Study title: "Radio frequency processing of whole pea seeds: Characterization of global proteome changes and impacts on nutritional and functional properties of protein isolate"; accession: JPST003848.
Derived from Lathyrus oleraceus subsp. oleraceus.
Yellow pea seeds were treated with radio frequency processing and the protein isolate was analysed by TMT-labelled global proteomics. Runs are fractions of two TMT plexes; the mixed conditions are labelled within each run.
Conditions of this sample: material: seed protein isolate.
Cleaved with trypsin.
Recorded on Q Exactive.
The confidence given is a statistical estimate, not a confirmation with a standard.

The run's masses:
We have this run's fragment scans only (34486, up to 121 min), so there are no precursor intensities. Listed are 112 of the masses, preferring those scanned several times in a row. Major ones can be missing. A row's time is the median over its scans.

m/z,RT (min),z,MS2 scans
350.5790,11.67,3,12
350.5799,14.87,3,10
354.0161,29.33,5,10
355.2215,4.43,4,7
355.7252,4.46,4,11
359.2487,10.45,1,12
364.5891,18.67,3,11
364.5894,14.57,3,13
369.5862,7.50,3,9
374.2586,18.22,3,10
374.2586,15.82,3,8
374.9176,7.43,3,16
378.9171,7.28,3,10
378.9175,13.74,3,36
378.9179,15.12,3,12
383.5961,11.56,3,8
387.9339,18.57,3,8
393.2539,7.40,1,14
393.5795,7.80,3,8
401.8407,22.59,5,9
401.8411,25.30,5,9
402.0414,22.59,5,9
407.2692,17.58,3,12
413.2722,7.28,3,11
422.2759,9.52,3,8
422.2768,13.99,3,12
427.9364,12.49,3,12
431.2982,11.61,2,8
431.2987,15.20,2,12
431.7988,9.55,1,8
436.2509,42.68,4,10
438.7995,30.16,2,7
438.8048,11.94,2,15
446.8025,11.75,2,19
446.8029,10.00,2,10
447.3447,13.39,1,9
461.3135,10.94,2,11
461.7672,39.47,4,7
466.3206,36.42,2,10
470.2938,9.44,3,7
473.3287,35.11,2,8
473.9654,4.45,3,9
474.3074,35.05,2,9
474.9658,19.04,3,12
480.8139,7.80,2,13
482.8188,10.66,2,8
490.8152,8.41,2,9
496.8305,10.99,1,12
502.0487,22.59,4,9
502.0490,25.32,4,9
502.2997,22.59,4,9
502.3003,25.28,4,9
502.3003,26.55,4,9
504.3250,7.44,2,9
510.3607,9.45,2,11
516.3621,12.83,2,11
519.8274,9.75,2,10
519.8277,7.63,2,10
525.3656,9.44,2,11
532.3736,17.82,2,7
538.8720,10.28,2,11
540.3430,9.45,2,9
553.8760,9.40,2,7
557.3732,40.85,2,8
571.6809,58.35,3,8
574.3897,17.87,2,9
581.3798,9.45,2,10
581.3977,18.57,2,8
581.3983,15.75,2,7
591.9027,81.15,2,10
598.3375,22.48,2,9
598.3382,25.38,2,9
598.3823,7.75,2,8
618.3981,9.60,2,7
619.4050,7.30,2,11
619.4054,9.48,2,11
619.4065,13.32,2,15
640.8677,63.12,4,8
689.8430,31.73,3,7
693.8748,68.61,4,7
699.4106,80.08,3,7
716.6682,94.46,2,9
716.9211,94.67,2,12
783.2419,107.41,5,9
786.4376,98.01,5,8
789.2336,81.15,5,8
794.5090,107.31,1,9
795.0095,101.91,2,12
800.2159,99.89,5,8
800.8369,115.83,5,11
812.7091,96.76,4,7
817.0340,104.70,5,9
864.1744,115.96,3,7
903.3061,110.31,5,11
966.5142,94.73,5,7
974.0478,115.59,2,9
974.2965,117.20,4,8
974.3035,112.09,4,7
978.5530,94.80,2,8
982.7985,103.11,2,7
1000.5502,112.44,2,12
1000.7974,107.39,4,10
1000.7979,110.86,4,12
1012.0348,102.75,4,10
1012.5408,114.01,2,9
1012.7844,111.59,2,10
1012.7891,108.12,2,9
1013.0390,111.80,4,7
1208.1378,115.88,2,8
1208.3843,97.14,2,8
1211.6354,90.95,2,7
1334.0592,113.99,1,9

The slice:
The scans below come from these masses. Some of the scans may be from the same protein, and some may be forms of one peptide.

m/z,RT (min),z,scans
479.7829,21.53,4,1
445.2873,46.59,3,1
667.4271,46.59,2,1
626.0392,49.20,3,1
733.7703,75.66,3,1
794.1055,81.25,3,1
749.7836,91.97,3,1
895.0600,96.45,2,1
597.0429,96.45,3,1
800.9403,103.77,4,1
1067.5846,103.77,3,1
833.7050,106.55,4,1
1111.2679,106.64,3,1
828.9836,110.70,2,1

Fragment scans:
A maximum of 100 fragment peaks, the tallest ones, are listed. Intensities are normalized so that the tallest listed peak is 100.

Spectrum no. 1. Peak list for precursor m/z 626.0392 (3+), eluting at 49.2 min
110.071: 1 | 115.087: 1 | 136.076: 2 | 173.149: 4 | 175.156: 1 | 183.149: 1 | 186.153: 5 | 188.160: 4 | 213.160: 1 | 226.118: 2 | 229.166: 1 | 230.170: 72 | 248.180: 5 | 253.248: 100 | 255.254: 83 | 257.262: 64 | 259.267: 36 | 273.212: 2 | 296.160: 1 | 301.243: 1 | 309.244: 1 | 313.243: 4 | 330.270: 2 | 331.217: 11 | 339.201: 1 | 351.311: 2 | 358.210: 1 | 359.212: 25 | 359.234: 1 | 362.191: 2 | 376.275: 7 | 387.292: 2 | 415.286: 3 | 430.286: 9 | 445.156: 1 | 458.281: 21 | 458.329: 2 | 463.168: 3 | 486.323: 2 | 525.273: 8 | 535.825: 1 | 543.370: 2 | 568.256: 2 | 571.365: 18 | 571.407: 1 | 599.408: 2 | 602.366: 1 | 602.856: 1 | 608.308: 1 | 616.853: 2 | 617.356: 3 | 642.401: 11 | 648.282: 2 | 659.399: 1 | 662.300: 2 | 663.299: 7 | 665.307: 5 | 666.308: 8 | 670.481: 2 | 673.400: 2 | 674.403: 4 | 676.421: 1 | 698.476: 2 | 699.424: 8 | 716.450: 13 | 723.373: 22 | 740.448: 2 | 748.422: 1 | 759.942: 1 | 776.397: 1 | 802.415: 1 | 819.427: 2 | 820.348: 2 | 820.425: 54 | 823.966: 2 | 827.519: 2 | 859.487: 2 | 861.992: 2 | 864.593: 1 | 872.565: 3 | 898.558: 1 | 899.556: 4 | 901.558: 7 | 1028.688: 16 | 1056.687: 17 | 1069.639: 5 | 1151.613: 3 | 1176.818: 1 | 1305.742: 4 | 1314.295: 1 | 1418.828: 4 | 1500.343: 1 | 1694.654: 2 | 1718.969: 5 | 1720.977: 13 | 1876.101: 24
Ranked matches:
1. [+229.1629]-EVLAGK[+229.1629]PPTC[+45.9877]K[+229.1629] (probable, 90%)
From: aspartate-semialdehyde dehydrogenase (KIW84_070154, A0A9D4VFF3)
Fragment ions: {"y1 +K[+229.1629]": 376.275, "y2 +C[+45.9877]": 525.273, "y4 +PT": 723.373, "y4++": 362.191, "y5 +P": 820.425, "y8 +AGK[+229.1629]": 1305.742, "y9 +L": 1418.828, "b1 +[+229.1629]-E": 359.212, "b2 +V": 458.281, "b3 +L": 571.365, "b4 +A": 642.401, "b5 +G": 699.424, "b6 +K[+229.1629]": 1056.687, "b9++ +PPT": 676.421, "y3-H2O": 608.308, "y5-H2O": 802.415, "a1": 331.217, "a2": 430.286, "a3": 543.370, "a6": 1028.688, "parent": 1876.101, "PPT internal": 296.160, "PPTC[+45.9877] internal": 445.156, "AGK[+229.1629] internal": 486.323, "LAGK[+229.1629] internal": 599.408, "intact tag": 230.170}

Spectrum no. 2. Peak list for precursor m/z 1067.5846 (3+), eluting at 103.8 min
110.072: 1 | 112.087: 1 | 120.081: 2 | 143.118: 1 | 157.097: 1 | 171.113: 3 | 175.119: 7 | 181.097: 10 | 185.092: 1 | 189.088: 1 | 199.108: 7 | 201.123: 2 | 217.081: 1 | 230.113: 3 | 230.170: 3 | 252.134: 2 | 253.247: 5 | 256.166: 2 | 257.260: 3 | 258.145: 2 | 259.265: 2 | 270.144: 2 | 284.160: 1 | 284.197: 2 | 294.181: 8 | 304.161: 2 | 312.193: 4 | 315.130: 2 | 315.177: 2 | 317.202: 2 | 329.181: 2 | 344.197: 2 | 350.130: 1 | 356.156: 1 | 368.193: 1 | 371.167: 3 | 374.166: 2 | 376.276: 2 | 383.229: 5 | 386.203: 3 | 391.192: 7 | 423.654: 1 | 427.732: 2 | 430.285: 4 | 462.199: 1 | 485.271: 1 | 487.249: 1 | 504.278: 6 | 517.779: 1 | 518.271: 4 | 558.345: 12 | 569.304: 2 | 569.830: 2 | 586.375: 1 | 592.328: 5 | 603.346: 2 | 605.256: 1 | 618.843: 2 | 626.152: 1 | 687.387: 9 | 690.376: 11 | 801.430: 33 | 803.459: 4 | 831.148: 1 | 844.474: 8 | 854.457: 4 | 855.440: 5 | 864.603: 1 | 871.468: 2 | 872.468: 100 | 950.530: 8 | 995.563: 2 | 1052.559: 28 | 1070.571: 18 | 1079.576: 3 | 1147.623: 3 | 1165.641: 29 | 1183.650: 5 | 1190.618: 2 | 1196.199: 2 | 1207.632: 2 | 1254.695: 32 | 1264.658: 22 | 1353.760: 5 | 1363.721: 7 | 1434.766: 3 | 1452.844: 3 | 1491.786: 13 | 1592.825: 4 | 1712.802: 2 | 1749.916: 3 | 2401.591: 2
Ranked matches:
1. [+229.1629]-SLQENAPTLAVVGVTGAVGQEFLSVLSER (secure, 99%)
From: aspartate-semialdehyde dehydrogenase (KIW84_070154, A0A9D4VFF3)
Fragment ions: {"y1 +R": 175.119, "y2 +E": 304.161, "y3 +S": 391.192, "y4 +L": 504.278, "y5 +V": 603.346, "y6 +S": 690.376, "y7 +L": 803.459, "y8 +F": 950.530, "y9 +E": 1079.576, "y10 +Q": 1207.632, "y11 +G": 1264.658, "y12 +V": 1363.721, "y13 +A": 1434.766, "y14 +G": 1491.786, "y15 +T": 1592.825, "b1 +[+229.1629]-S": 317.202, "b2 +L": 430.285, "b3 +Q": 558.345, "b4 +E": 687.387, "b5 +N": 801.430, "b6 +A": 872.468, "b8 +PT": 1070.571, "b9 +L": 1183.650, "b10 +A": 1254.695, "b11 +V": 1353.760, "y3-NH3": 374.166, "y4-NH3": 487.249, "y10-NH3": 1190.618, "b6-H2O": 854.457, "b6-NH3": 855.440, "b8-H2O": 1052.559, "b9-H2O": 1165.641, "a6": 844.474, "AV-CO internal": 143.118, "VG internal": 157.097, "AV internal": 171.113, "PT-H2O internal": 181.097, "SE-CO internal": 189.088, "PT internal": 199.108, "VT internal": 201.123, "SE internal": 217.081, "TGA internal": 230.113, "APT-H2O internal": 252.134, "VVG internal": 256.166, "GVT internal": 258.145, "APT internal": 270.144, "LAV internal": 284.197, "PTL-H2O internal": 294.181, "PTL internal": 312.193, "ENA internal": 315.130, "VTGA internal": 329.181, "APTL internal": 383.229, "GQEF internal": 462.199, "imm R-NH3": 112.087, "imm F": 120.081, "intact tag": 230.170}

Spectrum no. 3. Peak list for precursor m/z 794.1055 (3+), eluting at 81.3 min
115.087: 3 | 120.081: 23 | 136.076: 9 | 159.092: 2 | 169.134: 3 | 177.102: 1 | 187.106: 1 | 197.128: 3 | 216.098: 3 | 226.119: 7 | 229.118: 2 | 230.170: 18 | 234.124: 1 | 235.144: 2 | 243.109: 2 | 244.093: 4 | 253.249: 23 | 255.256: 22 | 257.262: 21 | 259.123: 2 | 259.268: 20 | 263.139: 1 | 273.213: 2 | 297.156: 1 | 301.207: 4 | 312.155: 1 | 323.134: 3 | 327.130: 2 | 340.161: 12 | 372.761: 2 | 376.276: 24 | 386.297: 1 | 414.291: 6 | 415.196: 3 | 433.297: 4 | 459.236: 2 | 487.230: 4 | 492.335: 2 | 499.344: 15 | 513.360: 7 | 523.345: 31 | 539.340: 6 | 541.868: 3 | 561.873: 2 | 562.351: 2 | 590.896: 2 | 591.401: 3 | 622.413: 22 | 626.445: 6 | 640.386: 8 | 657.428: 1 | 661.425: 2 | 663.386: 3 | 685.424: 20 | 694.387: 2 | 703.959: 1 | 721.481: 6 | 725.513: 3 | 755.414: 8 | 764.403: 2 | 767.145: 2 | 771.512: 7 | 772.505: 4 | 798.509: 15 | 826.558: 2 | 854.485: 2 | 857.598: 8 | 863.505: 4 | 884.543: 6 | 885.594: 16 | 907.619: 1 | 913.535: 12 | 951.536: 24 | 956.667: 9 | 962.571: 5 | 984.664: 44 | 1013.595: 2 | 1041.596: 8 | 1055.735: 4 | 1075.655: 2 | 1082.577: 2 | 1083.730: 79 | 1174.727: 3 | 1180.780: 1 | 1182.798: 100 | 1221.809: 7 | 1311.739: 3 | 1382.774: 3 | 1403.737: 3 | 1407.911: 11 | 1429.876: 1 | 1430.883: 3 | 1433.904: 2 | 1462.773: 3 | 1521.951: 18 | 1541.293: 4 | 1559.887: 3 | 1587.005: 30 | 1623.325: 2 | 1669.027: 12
Ranked matches:
1. [+229.1629]-GVIWLDQVSAMPVDTYK[+229.1629] (secure, 99%)
From: Aspartate-semialdehyde dehydrogenase-like protein (KIW84_032772, A0A9D4XWN3)
Fragment ions: {"y1 +K[+229.1629]": 376.276, "y2 +Y": 539.340, "y3 +T": 640.386, "y4 +D": 755.414, "y5 +V": 854.485, "y6 +P": 951.536, "y7 +M": 1082.577, "b3 +[+229.1629]-GVI": 499.344, "b4 +W": 685.424, "b5 +L": 798.509, "b6 +D": 913.535, "b7 +Q": 1041.596, "a4": 657.428, "a7": 1013.595, "imm Y": 136.076, "imm W": 159.092, "intact tag": 230.170}

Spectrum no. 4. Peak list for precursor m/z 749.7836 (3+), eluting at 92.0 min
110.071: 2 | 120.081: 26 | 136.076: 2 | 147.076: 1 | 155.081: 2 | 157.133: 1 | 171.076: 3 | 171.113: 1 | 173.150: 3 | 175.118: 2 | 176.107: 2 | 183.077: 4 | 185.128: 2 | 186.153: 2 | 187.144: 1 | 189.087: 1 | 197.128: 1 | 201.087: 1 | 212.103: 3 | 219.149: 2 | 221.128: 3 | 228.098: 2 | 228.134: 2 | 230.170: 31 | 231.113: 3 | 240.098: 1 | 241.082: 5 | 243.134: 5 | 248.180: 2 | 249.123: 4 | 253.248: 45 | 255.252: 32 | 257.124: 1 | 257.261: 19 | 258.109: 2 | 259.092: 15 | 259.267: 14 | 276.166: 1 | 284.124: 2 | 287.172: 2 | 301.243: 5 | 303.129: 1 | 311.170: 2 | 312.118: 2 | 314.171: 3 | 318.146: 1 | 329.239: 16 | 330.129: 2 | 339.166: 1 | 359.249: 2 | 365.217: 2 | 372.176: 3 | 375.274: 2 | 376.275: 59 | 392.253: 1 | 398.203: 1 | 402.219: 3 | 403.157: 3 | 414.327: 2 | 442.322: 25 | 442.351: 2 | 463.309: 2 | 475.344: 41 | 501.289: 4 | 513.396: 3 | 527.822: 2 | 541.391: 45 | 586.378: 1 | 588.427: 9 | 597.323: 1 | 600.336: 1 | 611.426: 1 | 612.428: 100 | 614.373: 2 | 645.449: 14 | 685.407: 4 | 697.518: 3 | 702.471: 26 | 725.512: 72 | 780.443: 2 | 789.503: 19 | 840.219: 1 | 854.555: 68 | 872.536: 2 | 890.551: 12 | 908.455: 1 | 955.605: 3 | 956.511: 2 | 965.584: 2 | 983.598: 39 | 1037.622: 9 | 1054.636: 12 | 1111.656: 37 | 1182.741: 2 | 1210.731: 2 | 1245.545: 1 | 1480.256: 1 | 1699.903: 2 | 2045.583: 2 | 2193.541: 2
Ranked matches:
1. [+229.1629]-VLVALEEAGVFTSGGLVK[+229.1629] (secure, 99%)
From: Peroxisome assembly protein 22 (KIW84_057376, A0A9D4X341)
Fragment ions: {"y1 +K[+229.1629]": 376.275, "y2 +V": 475.344, "y3 +L": 588.427, "y4 +G": 645.449, "y5 +G": 702.471, "y6 +S": 789.503, "y7 +T": 890.551, "y8 +F": 1037.622, "b1 +[+229.1629]-V": 329.239, "b2 +L": 442.322, "b3 +V": 541.391, "b4 +A": 612.428, "b5 +L": 725.512, "b6 +E": 854.555, "b7 +E": 983.598, "b8 +A": 1054.636, "b9 +G": 1111.656, "b10 +V": 1210.731, "y1-NH3": 359.249, "y7-H2O": 872.536, "b7-H2O": 965.584, "a1": 301.243, "a2": 414.327, "a3": 513.396, "a5": 697.518, "a7": 955.605, "AL-CO internal": 157.133, "TS-H2O internal": 171.076, "VA internal": 171.113, "EA-H2O internal": 183.077, "AL internal": 185.128, "TS internal": 189.087, "EA internal": 201.087, "FT-CO internal": 221.128, "AGV internal": 228.134, "FT-H2O internal": 231.113, "EAG-H2O internal": 240.098, "EE-H2O internal": 241.082, "LE internal": 243.134, "FT internal": 249.123, "EAG internal": 258.109, "EE internal": 259.092, "TSGG internal": 303.129, "EEA-H2O internal": 312.118, "ALE internal": 314.171, "EEA internal": 330.129, "LEE internal": 372.176, "imm F": 120.081, "intact tag": 230.170}

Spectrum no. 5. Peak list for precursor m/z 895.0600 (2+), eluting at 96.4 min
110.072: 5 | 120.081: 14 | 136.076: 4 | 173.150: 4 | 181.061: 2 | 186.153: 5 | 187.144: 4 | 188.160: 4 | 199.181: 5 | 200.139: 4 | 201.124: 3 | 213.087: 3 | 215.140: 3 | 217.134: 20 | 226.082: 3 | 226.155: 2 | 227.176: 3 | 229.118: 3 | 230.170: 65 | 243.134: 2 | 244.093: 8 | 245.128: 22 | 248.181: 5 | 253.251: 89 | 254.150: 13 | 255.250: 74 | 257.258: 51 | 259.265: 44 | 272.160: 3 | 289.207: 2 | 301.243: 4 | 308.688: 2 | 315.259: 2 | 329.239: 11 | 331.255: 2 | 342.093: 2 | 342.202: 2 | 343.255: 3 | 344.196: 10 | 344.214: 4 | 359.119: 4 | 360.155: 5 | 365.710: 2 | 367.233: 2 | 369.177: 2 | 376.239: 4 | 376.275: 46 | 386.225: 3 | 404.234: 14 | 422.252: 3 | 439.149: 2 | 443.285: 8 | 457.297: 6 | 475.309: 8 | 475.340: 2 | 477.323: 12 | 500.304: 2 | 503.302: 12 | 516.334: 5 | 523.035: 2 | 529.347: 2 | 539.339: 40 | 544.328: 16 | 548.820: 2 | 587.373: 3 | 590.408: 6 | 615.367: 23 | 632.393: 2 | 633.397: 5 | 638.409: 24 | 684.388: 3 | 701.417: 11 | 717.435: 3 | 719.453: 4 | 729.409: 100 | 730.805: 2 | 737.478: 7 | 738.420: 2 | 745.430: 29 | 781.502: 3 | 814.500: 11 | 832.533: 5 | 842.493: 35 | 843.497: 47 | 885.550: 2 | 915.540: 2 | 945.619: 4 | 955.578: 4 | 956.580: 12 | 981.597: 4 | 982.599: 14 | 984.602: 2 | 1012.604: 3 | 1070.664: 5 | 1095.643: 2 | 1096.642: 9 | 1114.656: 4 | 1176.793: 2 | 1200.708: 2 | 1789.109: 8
Ranked matches:
1. [+229.1629]-SSVLEVLLEITK[+229.1629] (probable, 90%)
From: Peroxisome assembly protein 22 (KIW84_057376, A0A9D4X341)
Fragment ions: {"y1 +K[+229.1629]": 376.275, "y2 +T": 477.323, "y3 +I": 590.408, "y4 +E": 719.453, "y5 +L": 832.533, "y6 +L": 945.619, "y8++ +EV": 587.373, "b2 +[+229.1629]-SS": 404.234, "b3 +V": 503.302, "b5 +LE": 745.430, "b8 +VLL": 1070.664, "b2-H2O": 386.225, "a1": 289.207, "a2": 376.239, "a3": 475.309, "a5": 717.435, "parent": 1789.109, "intact tag": 230.170}
Likely interfering peptide: [+229.1629]-VNTANIIGTLIDQDPFVVYK[+229.1629], charge 3, m/z 893.51; its peaks: y2 539.339, b3 544.328, b4 615.367, y3 638.409, b5 729.409, y4 737.478, b6 842.493, b7 955.578, y6 981.597, b8 1012.604

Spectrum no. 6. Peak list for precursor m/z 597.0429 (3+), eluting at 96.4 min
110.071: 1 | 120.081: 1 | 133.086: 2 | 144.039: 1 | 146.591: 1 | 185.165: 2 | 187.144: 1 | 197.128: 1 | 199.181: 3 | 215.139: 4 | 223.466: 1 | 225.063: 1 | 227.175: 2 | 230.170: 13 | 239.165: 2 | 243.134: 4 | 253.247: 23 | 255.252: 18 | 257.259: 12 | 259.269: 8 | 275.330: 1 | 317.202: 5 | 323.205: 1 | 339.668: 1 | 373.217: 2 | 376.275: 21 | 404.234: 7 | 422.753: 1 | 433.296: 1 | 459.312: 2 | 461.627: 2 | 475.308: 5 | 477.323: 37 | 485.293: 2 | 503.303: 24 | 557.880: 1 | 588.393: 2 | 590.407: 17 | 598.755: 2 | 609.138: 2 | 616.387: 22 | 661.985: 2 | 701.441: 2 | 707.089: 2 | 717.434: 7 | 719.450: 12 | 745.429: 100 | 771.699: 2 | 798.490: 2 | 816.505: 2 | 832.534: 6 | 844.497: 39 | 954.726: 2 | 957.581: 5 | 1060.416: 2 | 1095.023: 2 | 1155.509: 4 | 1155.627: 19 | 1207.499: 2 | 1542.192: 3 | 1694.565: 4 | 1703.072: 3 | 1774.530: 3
Same neutral mass as scan 5, at another charge and at about the same time. Shared peaks include that scan's b2, b3, b5, y1, y2, y3, y4 and y5.
Ranked matches:
1. [+229.1629]-SSVLEVLLEITK[+229.1629] (secure, 99%)
From: Peroxisome assembly protein 22 (KIW84_057376, A0A9D4X341)
Fragment ions: {"y1 +K[+229.1629]": 376.275, "y2 +T": 477.323, "y2++": 239.165, "y3 +I": 590.407, "y4 +E": 719.450, "y5 +L": 832.534, "b1 +[+229.1629]-S": 317.202, "b2 +S": 404.234, "b3 +V": 503.303, "b4 +L": 616.387, "b5 +E": 745.429, "b6 +V": 844.497, "b7 +L": 957.581, "y2-H2O": 459.312, "y4-H2O": 701.441, "b3-H2O": 485.293, "a3": 475.308, "a4": 588.393, "a5": 717.434, "a6": 816.505, "IT-CO internal": 187.144, "IT-H2O internal": 197.128, "LL-CO internal": 199.181, "IT internal": 215.139, "LL internal": 227.175, "LE internal": 243.134, "intact tag": 230.170}

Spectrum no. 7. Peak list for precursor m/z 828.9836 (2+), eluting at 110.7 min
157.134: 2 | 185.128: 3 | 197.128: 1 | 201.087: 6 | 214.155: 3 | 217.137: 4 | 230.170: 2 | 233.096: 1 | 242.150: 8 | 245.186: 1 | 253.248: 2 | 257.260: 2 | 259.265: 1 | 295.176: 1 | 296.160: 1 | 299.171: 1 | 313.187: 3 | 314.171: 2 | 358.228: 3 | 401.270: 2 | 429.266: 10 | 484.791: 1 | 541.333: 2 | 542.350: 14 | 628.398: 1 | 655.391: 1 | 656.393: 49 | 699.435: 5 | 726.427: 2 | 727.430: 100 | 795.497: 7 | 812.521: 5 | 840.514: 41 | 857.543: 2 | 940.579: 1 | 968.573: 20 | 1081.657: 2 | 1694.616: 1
Ranked matches:
1. [+229.1629]-GAALNAIQIAEMLL (secure, 99%)
From: aspartate-semialdehyde dehydrogenase (KIW84_070154, A0A9D4VFF3)
Fragment ions: {"y2 +LL": 245.186, "b2 +[+229.1629]-GA": 358.228, "b3 +A": 429.266, "b4 +L": 542.350, "b5 +N": 656.393, "b6 +A": 727.430, "b7 +I": 840.514, "b8 +Q": 968.573, "b9 +I": 1081.657, "a3": 401.270, "a5": 628.398, "a6": 699.435, "a7": 812.521, "a8": 940.579, "AL-CO internal": 157.134, "AL internal": 185.128, "AE internal": 201.087, "IQ-CO internal": 214.155, "IQ internal": 242.150, "IAE-H2O internal": 296.160, "ALN internal": 299.171, "AIQ internal": 313.187, "IAE internal": 314.171, "intact tag": 230.170}

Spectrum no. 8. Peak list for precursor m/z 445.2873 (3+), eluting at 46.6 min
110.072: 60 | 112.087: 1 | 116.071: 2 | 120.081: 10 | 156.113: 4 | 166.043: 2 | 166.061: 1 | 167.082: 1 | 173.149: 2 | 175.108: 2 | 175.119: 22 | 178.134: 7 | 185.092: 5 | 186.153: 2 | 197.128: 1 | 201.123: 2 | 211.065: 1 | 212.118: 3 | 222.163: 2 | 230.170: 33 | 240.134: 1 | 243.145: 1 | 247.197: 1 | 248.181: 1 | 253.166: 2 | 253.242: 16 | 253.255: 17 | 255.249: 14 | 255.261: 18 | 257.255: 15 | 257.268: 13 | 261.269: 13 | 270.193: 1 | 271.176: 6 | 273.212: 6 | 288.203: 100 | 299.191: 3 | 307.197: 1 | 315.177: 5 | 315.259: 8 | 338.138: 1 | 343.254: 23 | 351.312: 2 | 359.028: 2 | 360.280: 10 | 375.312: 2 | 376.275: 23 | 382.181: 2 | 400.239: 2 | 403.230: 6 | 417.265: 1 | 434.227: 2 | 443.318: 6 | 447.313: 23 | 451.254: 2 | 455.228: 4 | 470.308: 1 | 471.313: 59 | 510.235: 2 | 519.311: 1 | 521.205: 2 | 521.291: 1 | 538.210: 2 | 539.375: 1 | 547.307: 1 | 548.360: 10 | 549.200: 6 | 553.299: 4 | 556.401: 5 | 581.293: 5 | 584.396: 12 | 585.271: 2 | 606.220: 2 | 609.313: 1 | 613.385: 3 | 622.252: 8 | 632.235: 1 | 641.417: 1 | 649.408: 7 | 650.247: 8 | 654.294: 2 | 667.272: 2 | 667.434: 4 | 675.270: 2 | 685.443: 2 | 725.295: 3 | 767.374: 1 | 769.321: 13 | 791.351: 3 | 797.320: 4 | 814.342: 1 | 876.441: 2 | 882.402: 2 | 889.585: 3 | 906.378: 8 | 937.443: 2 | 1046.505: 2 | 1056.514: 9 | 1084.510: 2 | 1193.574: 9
Ranked matches:
1. [+229.1629]-LQLTTTAK[+229.1629] (secure, 99%)
From: Aspartate-semialdehyde dehydrogenase-like protein (KIW84_032772, A0A9D4XWN3)
Fragment ions: {"y1 +K[+229.1629]": 376.275, "y2 +A": 447.313, "y3 +T": 548.360, "y4 +T": 649.408, "b1 +[+229.1629]-L": 343.254, "b2 +Q": 471.313, "b3 +L": 584.396, "b4 +T": 685.443, "b4-H2O": 667.434, "a1": 315.259, "a2": 443.318, "a3": 556.401, "intact tag": 230.170}

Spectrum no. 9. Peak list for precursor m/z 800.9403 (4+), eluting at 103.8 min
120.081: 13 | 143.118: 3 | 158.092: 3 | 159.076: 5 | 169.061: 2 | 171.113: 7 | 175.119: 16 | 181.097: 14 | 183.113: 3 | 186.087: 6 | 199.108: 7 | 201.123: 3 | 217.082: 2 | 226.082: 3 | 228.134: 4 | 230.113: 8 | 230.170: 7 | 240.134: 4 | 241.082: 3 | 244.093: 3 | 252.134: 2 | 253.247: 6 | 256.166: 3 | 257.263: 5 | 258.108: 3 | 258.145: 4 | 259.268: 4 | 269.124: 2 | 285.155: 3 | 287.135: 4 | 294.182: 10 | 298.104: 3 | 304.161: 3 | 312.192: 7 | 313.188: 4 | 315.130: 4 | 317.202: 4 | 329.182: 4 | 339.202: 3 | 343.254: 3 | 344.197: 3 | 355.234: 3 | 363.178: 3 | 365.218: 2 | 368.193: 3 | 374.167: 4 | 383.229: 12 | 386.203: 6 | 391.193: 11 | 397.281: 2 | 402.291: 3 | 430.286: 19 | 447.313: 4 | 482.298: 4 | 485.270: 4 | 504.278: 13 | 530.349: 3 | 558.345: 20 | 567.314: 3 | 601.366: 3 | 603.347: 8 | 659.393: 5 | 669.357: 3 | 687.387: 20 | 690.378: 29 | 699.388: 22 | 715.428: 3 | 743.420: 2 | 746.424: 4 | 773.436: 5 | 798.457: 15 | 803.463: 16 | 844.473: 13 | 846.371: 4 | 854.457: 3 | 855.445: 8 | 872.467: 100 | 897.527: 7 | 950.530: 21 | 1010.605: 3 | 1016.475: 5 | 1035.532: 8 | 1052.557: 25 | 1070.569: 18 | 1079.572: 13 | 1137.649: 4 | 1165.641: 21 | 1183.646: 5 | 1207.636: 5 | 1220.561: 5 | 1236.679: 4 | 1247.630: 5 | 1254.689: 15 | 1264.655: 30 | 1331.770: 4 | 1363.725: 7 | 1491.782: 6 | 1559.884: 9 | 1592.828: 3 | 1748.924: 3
Same neutral mass as scan 2, in a different charge state and at about the same time. Recurring here: that scan's y7, y8, y9, y10, y11, y12, y14 and y15.
Ranked matches:
1. [+229.1629]-SLQENAPTLAVVGVTGAVGQEFLSVLSER (secure, 99%)
From: aspartate-semialdehyde dehydrogenase (KIW84_070154, A0A9D4VFF3)
Fragment ions: {"y1 +R": 175.119, "y2 +E": 304.161, "y3 +S": 391.193, "y4 +L": 504.278, "y5 +V": 603.347, "y6 +S": 690.378, "y7 +L": 803.463, "y8 +F": 950.530, "y9 +E": 1079.572, "y10 +Q": 1207.636, "y11 +G": 1264.655, "y12 +V": 1363.725, "y14 +GA": 1491.782, "y15 +T": 1592.828, "y17 +GV": 1748.924, "b1 +[+229.1629]-S": 317.202, "b2 +L": 430.286, "b3 +Q": 558.345, "b4 +E": 687.387, "b6 +NA": 872.467, "b8 +PT": 1070.569, "b9 +L": 1183.646, "b10 +A": 1254.689, "y1-NH3": 158.092, "y2-NH3": 287.135, "y3-NH3": 374.167, "y11-NH3": 1247.630, "b6-H2O": 854.457, "b6-NH3": 855.445, "b8-H2O": 1052.557, "b9-H2O": 1165.641, "b10-H2O": 1236.679, "a2": 402.291, "a3": 530.349, "a4": 659.393, "a6": 844.473, "AV-CO internal": 143.118, "TG internal": 159.076, "AV internal": 171.113, "PT-H2O internal": 181.097, "VT-H2O internal": 183.113, "NA internal": 186.087, "PT internal": 199.108, "VT internal": 201.123, "SE internal": 217.082, "EN-H2O internal": 226.082, "GAV internal": 228.134, "TGA internal": 230.113, "GVT-H2O internal": 240.134, "EN internal": 244.093, "VVG internal": 256.166, "QE internal": 258.108, "GVT internal": 258.145, "VGQ internal": 285.155, "PTL-H2O internal": 294.182, "PTL internal": 312.192, "ENA internal": 315.130, "VTGA internal": 329.182, "VVGV internal": 355.234, "APTL internal": 383.229, "PTLAV internal": 482.298, "imm F": 120.081, "intact tag": 230.170}

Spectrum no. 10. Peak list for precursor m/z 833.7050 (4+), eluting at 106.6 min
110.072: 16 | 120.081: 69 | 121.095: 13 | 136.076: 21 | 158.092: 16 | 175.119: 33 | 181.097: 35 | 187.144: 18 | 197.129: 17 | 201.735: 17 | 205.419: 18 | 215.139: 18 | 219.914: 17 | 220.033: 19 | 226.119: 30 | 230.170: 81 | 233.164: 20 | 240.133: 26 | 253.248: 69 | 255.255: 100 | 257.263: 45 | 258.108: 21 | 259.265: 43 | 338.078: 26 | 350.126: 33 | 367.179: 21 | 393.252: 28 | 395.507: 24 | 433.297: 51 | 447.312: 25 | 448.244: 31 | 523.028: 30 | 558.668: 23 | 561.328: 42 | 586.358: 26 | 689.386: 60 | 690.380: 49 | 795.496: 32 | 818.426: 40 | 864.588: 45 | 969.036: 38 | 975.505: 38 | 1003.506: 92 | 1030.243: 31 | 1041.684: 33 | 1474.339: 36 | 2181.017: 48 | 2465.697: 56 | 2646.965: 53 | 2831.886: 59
Relative to scan 9, this peptide measures about 131.06 Da heavier. Recurring here: scan 9's y1 and y6. Moved by the same mass: that scan's b6 to 1003.506 (b7 here).
Ranked matches:
1. [+229.1629]-MSLQENAPTLAVVGVTGAVGQEFLSVLSER (uncertain, 60%)
From: aspartate-semialdehyde dehydrogenase (KIW84_070154, A0A9D4VFF3), if the peptide is right
Fragment ions: {"y1 +R": 175.119, "y6": 690.380, "b2 +[+229.1629]-MS": 448.244, "b3 +L": 561.328, "b4 +Q": 689.386, "b5 +E": 818.426, "b7 +NA": 1003.506, "y1-NH3": 158.092, "imm F": 120.081, "intact tag": 230.170}

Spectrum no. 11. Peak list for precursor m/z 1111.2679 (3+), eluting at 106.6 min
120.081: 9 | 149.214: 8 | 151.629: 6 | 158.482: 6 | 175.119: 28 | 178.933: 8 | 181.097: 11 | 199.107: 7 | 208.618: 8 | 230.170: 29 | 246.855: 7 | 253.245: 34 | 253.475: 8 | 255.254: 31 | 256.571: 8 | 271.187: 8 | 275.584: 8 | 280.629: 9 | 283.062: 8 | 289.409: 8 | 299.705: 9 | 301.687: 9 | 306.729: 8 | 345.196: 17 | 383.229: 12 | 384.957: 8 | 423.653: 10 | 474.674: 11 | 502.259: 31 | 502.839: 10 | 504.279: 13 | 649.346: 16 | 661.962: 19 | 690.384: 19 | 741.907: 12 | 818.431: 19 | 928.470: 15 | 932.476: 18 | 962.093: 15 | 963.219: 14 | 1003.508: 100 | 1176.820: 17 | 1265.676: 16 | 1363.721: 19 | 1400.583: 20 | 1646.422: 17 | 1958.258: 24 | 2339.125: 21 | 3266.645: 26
Compared with scan 9, the neutral mass is about 131.05 Da heavier. Recurring here: scan 9's y1, y4, y6 and y12. Moved by the same mass: scan 9's b4 to 818.431 (b5 here), b6 to 1003.508 (b7 here).
Ranked matches:
1. [+229.1629]-MSLQENAPTLAVVGVTGAVGQEFLSVLSER (uncertain, 60%)
From: aspartate-semialdehyde dehydrogenase (KIW84_070154, A0A9D4VFF3), if the peptide is right
Fragment ions: {"y1 +R": 175.119, "y4 +LSE": 504.279, "y6 +SV": 690.384, "y12": 1363.721, "b5": 818.431, "b6 +N": 932.476, "b7 +A": 1003.508, "APTL internal": 383.229, "imm F": 120.081, "intact tag": 230.170}

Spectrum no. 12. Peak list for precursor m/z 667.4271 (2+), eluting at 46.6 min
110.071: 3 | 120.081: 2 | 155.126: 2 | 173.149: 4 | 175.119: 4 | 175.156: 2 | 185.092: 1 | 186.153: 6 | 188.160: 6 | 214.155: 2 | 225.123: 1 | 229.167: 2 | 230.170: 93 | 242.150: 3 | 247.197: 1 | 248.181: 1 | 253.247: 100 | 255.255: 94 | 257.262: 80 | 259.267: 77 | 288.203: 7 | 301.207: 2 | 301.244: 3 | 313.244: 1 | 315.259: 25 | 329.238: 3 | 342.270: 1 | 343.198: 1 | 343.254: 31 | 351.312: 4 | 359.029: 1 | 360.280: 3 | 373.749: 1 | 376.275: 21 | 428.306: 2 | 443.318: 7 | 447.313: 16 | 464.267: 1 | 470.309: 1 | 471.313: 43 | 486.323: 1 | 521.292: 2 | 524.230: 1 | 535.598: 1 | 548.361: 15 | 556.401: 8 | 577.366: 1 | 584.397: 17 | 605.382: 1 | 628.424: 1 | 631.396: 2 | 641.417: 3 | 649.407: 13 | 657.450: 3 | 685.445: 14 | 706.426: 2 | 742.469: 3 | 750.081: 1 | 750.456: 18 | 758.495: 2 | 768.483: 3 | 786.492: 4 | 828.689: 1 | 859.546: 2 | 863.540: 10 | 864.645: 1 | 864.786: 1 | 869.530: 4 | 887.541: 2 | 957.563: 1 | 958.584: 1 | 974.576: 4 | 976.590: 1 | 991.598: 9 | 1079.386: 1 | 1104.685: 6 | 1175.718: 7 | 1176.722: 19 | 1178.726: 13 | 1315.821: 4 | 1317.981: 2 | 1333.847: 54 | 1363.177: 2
Same neutral mass as scan 8, at another charge and at about the same time. Shared peaks include scan 8's b1, b2, b3, b4, y1, y2, y3 and y4.
Ranked matches:
1. [+229.1629]-LQLTTTAK[+229.1629] (secure, 99%)
From: Aspartate-semialdehyde dehydrogenase-like protein (KIW84_032772, A0A9D4XWN3)
Fragment ions: {"y1 +K[+229.1629]": 376.275, "y2 +A": 447.313, "y3 +T": 548.361, "y4 +T": 649.407, "y5 +T": 750.456, "y6 +L": 863.540, "y7 +Q": 991.598, "b1 +[+229.1629]-L": 343.254, "b2 +Q": 471.313, "b3 +L": 584.397, "b4 +T": 685.445, "b5 +T": 786.492, "b6 +T": 887.541, "b7 +A": 958.584, "y4-H2O": 631.396, "y7-NH3": 974.576, "b5-H2O": 768.483, "b6-H2O": 869.530, "a1": 315.259, "a2": 443.318, "a3": 556.401, "a4": 657.450, "a5": 758.495, "a6": 859.546, "parent": 1333.847, "QLT internal": 343.198, "intact tag": 230.170}

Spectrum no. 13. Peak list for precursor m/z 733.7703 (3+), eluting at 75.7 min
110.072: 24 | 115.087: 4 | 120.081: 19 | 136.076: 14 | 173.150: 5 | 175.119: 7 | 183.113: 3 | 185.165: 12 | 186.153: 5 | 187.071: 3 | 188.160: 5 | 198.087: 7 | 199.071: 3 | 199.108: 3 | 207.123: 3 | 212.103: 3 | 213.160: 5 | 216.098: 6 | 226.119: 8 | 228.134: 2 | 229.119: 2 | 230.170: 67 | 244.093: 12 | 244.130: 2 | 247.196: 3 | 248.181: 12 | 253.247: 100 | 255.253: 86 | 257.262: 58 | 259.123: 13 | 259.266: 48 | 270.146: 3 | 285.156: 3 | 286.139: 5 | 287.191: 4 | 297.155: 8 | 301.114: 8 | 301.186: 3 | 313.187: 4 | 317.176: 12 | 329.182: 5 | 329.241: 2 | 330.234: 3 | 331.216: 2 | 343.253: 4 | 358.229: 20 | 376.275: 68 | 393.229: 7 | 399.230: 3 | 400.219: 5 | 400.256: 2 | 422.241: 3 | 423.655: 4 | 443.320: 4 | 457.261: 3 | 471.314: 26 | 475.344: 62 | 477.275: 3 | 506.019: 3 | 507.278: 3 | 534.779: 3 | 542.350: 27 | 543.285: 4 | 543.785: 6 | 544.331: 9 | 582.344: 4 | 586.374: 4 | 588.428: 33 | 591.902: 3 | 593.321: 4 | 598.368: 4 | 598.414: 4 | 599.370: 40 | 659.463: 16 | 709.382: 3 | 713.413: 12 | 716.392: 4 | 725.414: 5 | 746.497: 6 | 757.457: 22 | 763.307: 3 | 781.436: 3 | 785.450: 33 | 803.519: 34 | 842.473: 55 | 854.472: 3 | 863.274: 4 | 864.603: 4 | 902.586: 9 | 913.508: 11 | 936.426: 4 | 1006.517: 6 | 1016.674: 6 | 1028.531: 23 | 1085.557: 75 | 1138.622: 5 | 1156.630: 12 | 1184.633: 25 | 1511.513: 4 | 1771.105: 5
Ranked matches:
1. [+229.1629]-QLAGWGADGVIVGSAIVK[+229.1629] (secure, 99%)
From: CTPxI, variant 2 (KIW84_031560, A0A9D4XRJ6)
Fragment ions: {"y1 +K[+229.1629]": 376.275, "y2 +V": 475.344, "y3 +I": 588.428, "y4 +A": 659.463, "y4++": 330.234, "y5 +S": 746.497, "y6 +G": 803.519, "y7 +V": 902.586, "b1 +[+229.1629]-Q": 358.229, "b2 +L": 471.314, "b3 +A": 542.350, "b4 +G": 599.370, "b5 +W": 785.450, "b6 +G": 842.473, "b7 +A": 913.508, "b8 +D": 1028.531, "b9 +G": 1085.557, "b10 +V": 1184.633, "b4-NH3": 582.344, "a2": 443.320, "a5": 757.457, "a10": 1156.630, "VI-CO internal": 185.165, "AD internal": 187.071, "GSA-H2O internal": 198.087, "VI internal": 213.160, "GSA internal": 216.098, "VGS-H2O internal": 226.119, "GAD internal": 244.093, "VGS internal": 244.130, "GADG internal": 301.114, "GSAI internal": 329.182, "intact tag": 230.170}

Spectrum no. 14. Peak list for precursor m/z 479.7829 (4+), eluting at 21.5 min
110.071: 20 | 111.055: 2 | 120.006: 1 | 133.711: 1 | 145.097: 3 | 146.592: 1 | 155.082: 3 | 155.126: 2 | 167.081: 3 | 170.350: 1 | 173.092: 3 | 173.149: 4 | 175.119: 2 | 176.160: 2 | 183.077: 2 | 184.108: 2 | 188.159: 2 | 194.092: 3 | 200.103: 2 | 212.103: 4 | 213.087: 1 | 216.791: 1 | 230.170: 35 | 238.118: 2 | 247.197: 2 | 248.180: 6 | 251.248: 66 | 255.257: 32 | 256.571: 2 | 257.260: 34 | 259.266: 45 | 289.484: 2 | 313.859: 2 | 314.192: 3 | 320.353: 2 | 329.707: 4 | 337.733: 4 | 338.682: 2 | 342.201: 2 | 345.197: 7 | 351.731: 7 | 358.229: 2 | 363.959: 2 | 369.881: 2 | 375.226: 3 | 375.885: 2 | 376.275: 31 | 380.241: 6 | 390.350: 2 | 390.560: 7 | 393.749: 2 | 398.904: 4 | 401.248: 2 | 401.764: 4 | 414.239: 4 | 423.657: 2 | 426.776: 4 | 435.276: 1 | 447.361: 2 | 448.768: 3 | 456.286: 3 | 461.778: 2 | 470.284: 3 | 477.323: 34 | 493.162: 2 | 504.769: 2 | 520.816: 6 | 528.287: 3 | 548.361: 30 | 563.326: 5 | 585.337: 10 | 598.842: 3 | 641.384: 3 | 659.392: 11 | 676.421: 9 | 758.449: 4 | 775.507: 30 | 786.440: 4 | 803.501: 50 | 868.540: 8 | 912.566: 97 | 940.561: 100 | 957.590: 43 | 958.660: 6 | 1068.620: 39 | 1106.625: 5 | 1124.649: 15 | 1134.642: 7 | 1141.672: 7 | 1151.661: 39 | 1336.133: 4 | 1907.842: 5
Ranked matches:
1. [+229.1629]-DK[+229.1629]THQTAQATK[+229.1629] (secure, 99%)
From: Uncharacterized protein (KIW84_077064, A0A9D4W108)
Fragment ions: {"y1 +K[+229.1629]": 376.275, "y2 +T": 477.323, "y3 +A": 548.361, "y4 +Q": 676.421, "b1 +[+229.1629]-D": 345.197, "b2++ +K[+229.1629]": 351.731, "b3 +T": 803.501, "b4 +H": 940.561, "b4+++": 314.192, "b5 +Q": 1068.620, "b6++ +T": 585.337, "b6+++": 390.560, "b7+++ +A": 414.239, "y4-NH3": 659.392, "y4-H2O++": 329.707, "b4-H2O++": 461.778, "b6-H2O": 1151.661, "a3": 775.507, "a4": 912.566, "TA-CO internal": 145.097, "TA-H2O internal": 155.082, "TA internal": 173.092, "AQ internal": 200.103, "imm H": 110.071, "intact tag": 230.170}

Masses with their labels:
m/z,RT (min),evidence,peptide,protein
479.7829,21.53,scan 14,[+229.1629]-DK[+229.1629]THQTAQATK[+229.1629],Uncharacterized protein (A0A9D4W108)
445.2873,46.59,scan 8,[+229.1629]-LQLTTTAK[+229.1629],Aspartate-semialdehyde dehydrogenase-like protein (A0A9D4XWN3)
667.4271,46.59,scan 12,[+229.1629]-LQLTTTAK[+229.1629],Aspartate-semialdehyde dehydrogenase-like protein (A0A9D4XWN3)
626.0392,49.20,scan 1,[+229.1629]-EVLAGK[+229.1629]PPTC[+45.9877]K[+229.1629],aspartate-semialdehyde dehydrogenase (A0A9D4VFF3)
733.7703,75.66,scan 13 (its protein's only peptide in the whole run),[+229.1629]-QLAGWGADGVIVGSAIVK[+229.1629],"CTPxI, variant 2 (A0A9D4XRJ6) (rests on one peptide)"
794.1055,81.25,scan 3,[+229.1629]-GVIWLDQVSAMPVDTYK[+229.1629],Aspartate-semialdehyde dehydrogenase-like protein (A0A9D4XWN3)
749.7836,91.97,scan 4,[+229.1629]-VLVALEEAGVFTSGGLVK[+229.1629],Peroxisome assembly protein 22 (A0A9D4X341)
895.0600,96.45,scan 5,[+229.1629]-SSVLEVLLEITK[+229.1629],Peroxisome assembly protein 22 (A0A9D4X341)
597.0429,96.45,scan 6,[+229.1629]-SSVLEVLLEITK[+229.1629],Peroxisome assembly protein 22 (A0A9D4X341)
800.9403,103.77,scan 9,[+229.1629]-SLQENAPTLAVVGVTGAVGQEFLSVLSER,aspartate-semialdehyde dehydrogenase (A0A9D4VFF3)
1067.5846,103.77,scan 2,[+229.1629]-SLQENAPTLAVVGVTGAVGQEFLSVLSER,aspartate-semialdehyde dehydrogenase (A0A9D4VFF3)
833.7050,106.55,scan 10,[+229.1629]-MSLQENAPTLAVVGVTGAVGQEFLSVLSER (uncertain),"aspartate-semialdehyde dehydrogenase (A0A9D4VFF3), if the peptide is right"
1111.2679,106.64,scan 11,[+229.1629]-MSLQENAPTLAVVGVTGAVGQEFLSVLSER (uncertain),"aspartate-semialdehyde dehydrogenase (A0A9D4VFF3), if the peptide is right"
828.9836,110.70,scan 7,[+229.1629]-GAALNAIQIAEMLL,aspartate-semialdehyde dehydrogenase (A0A9D4VFF3)

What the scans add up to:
- Scans 1, 2, 7 and 9: 3 peptides of aspartate-semialdehyde dehydrogenase (KIW84_070154, A0A9D4VFF3). These scans cover residues 35-63, 218-228 and 364-377 of its 377 residues. Scans 10 and 11 may belong here too.
- Scans 3, 8 and 12: 2 peptides of Aspartate-semialdehyde dehydrogenase-like protein (KIW84_032772, A0A9D4XWN3). These scans cover residues 210-234 of its 531 residues.
- Scans 4, 5 and 6: 2 peptides of Peroxisome assembly protein 22 (KIW84_057376, A0A9D4X341). These scans cover residues 161-172 and 191-208 of its 278 residues.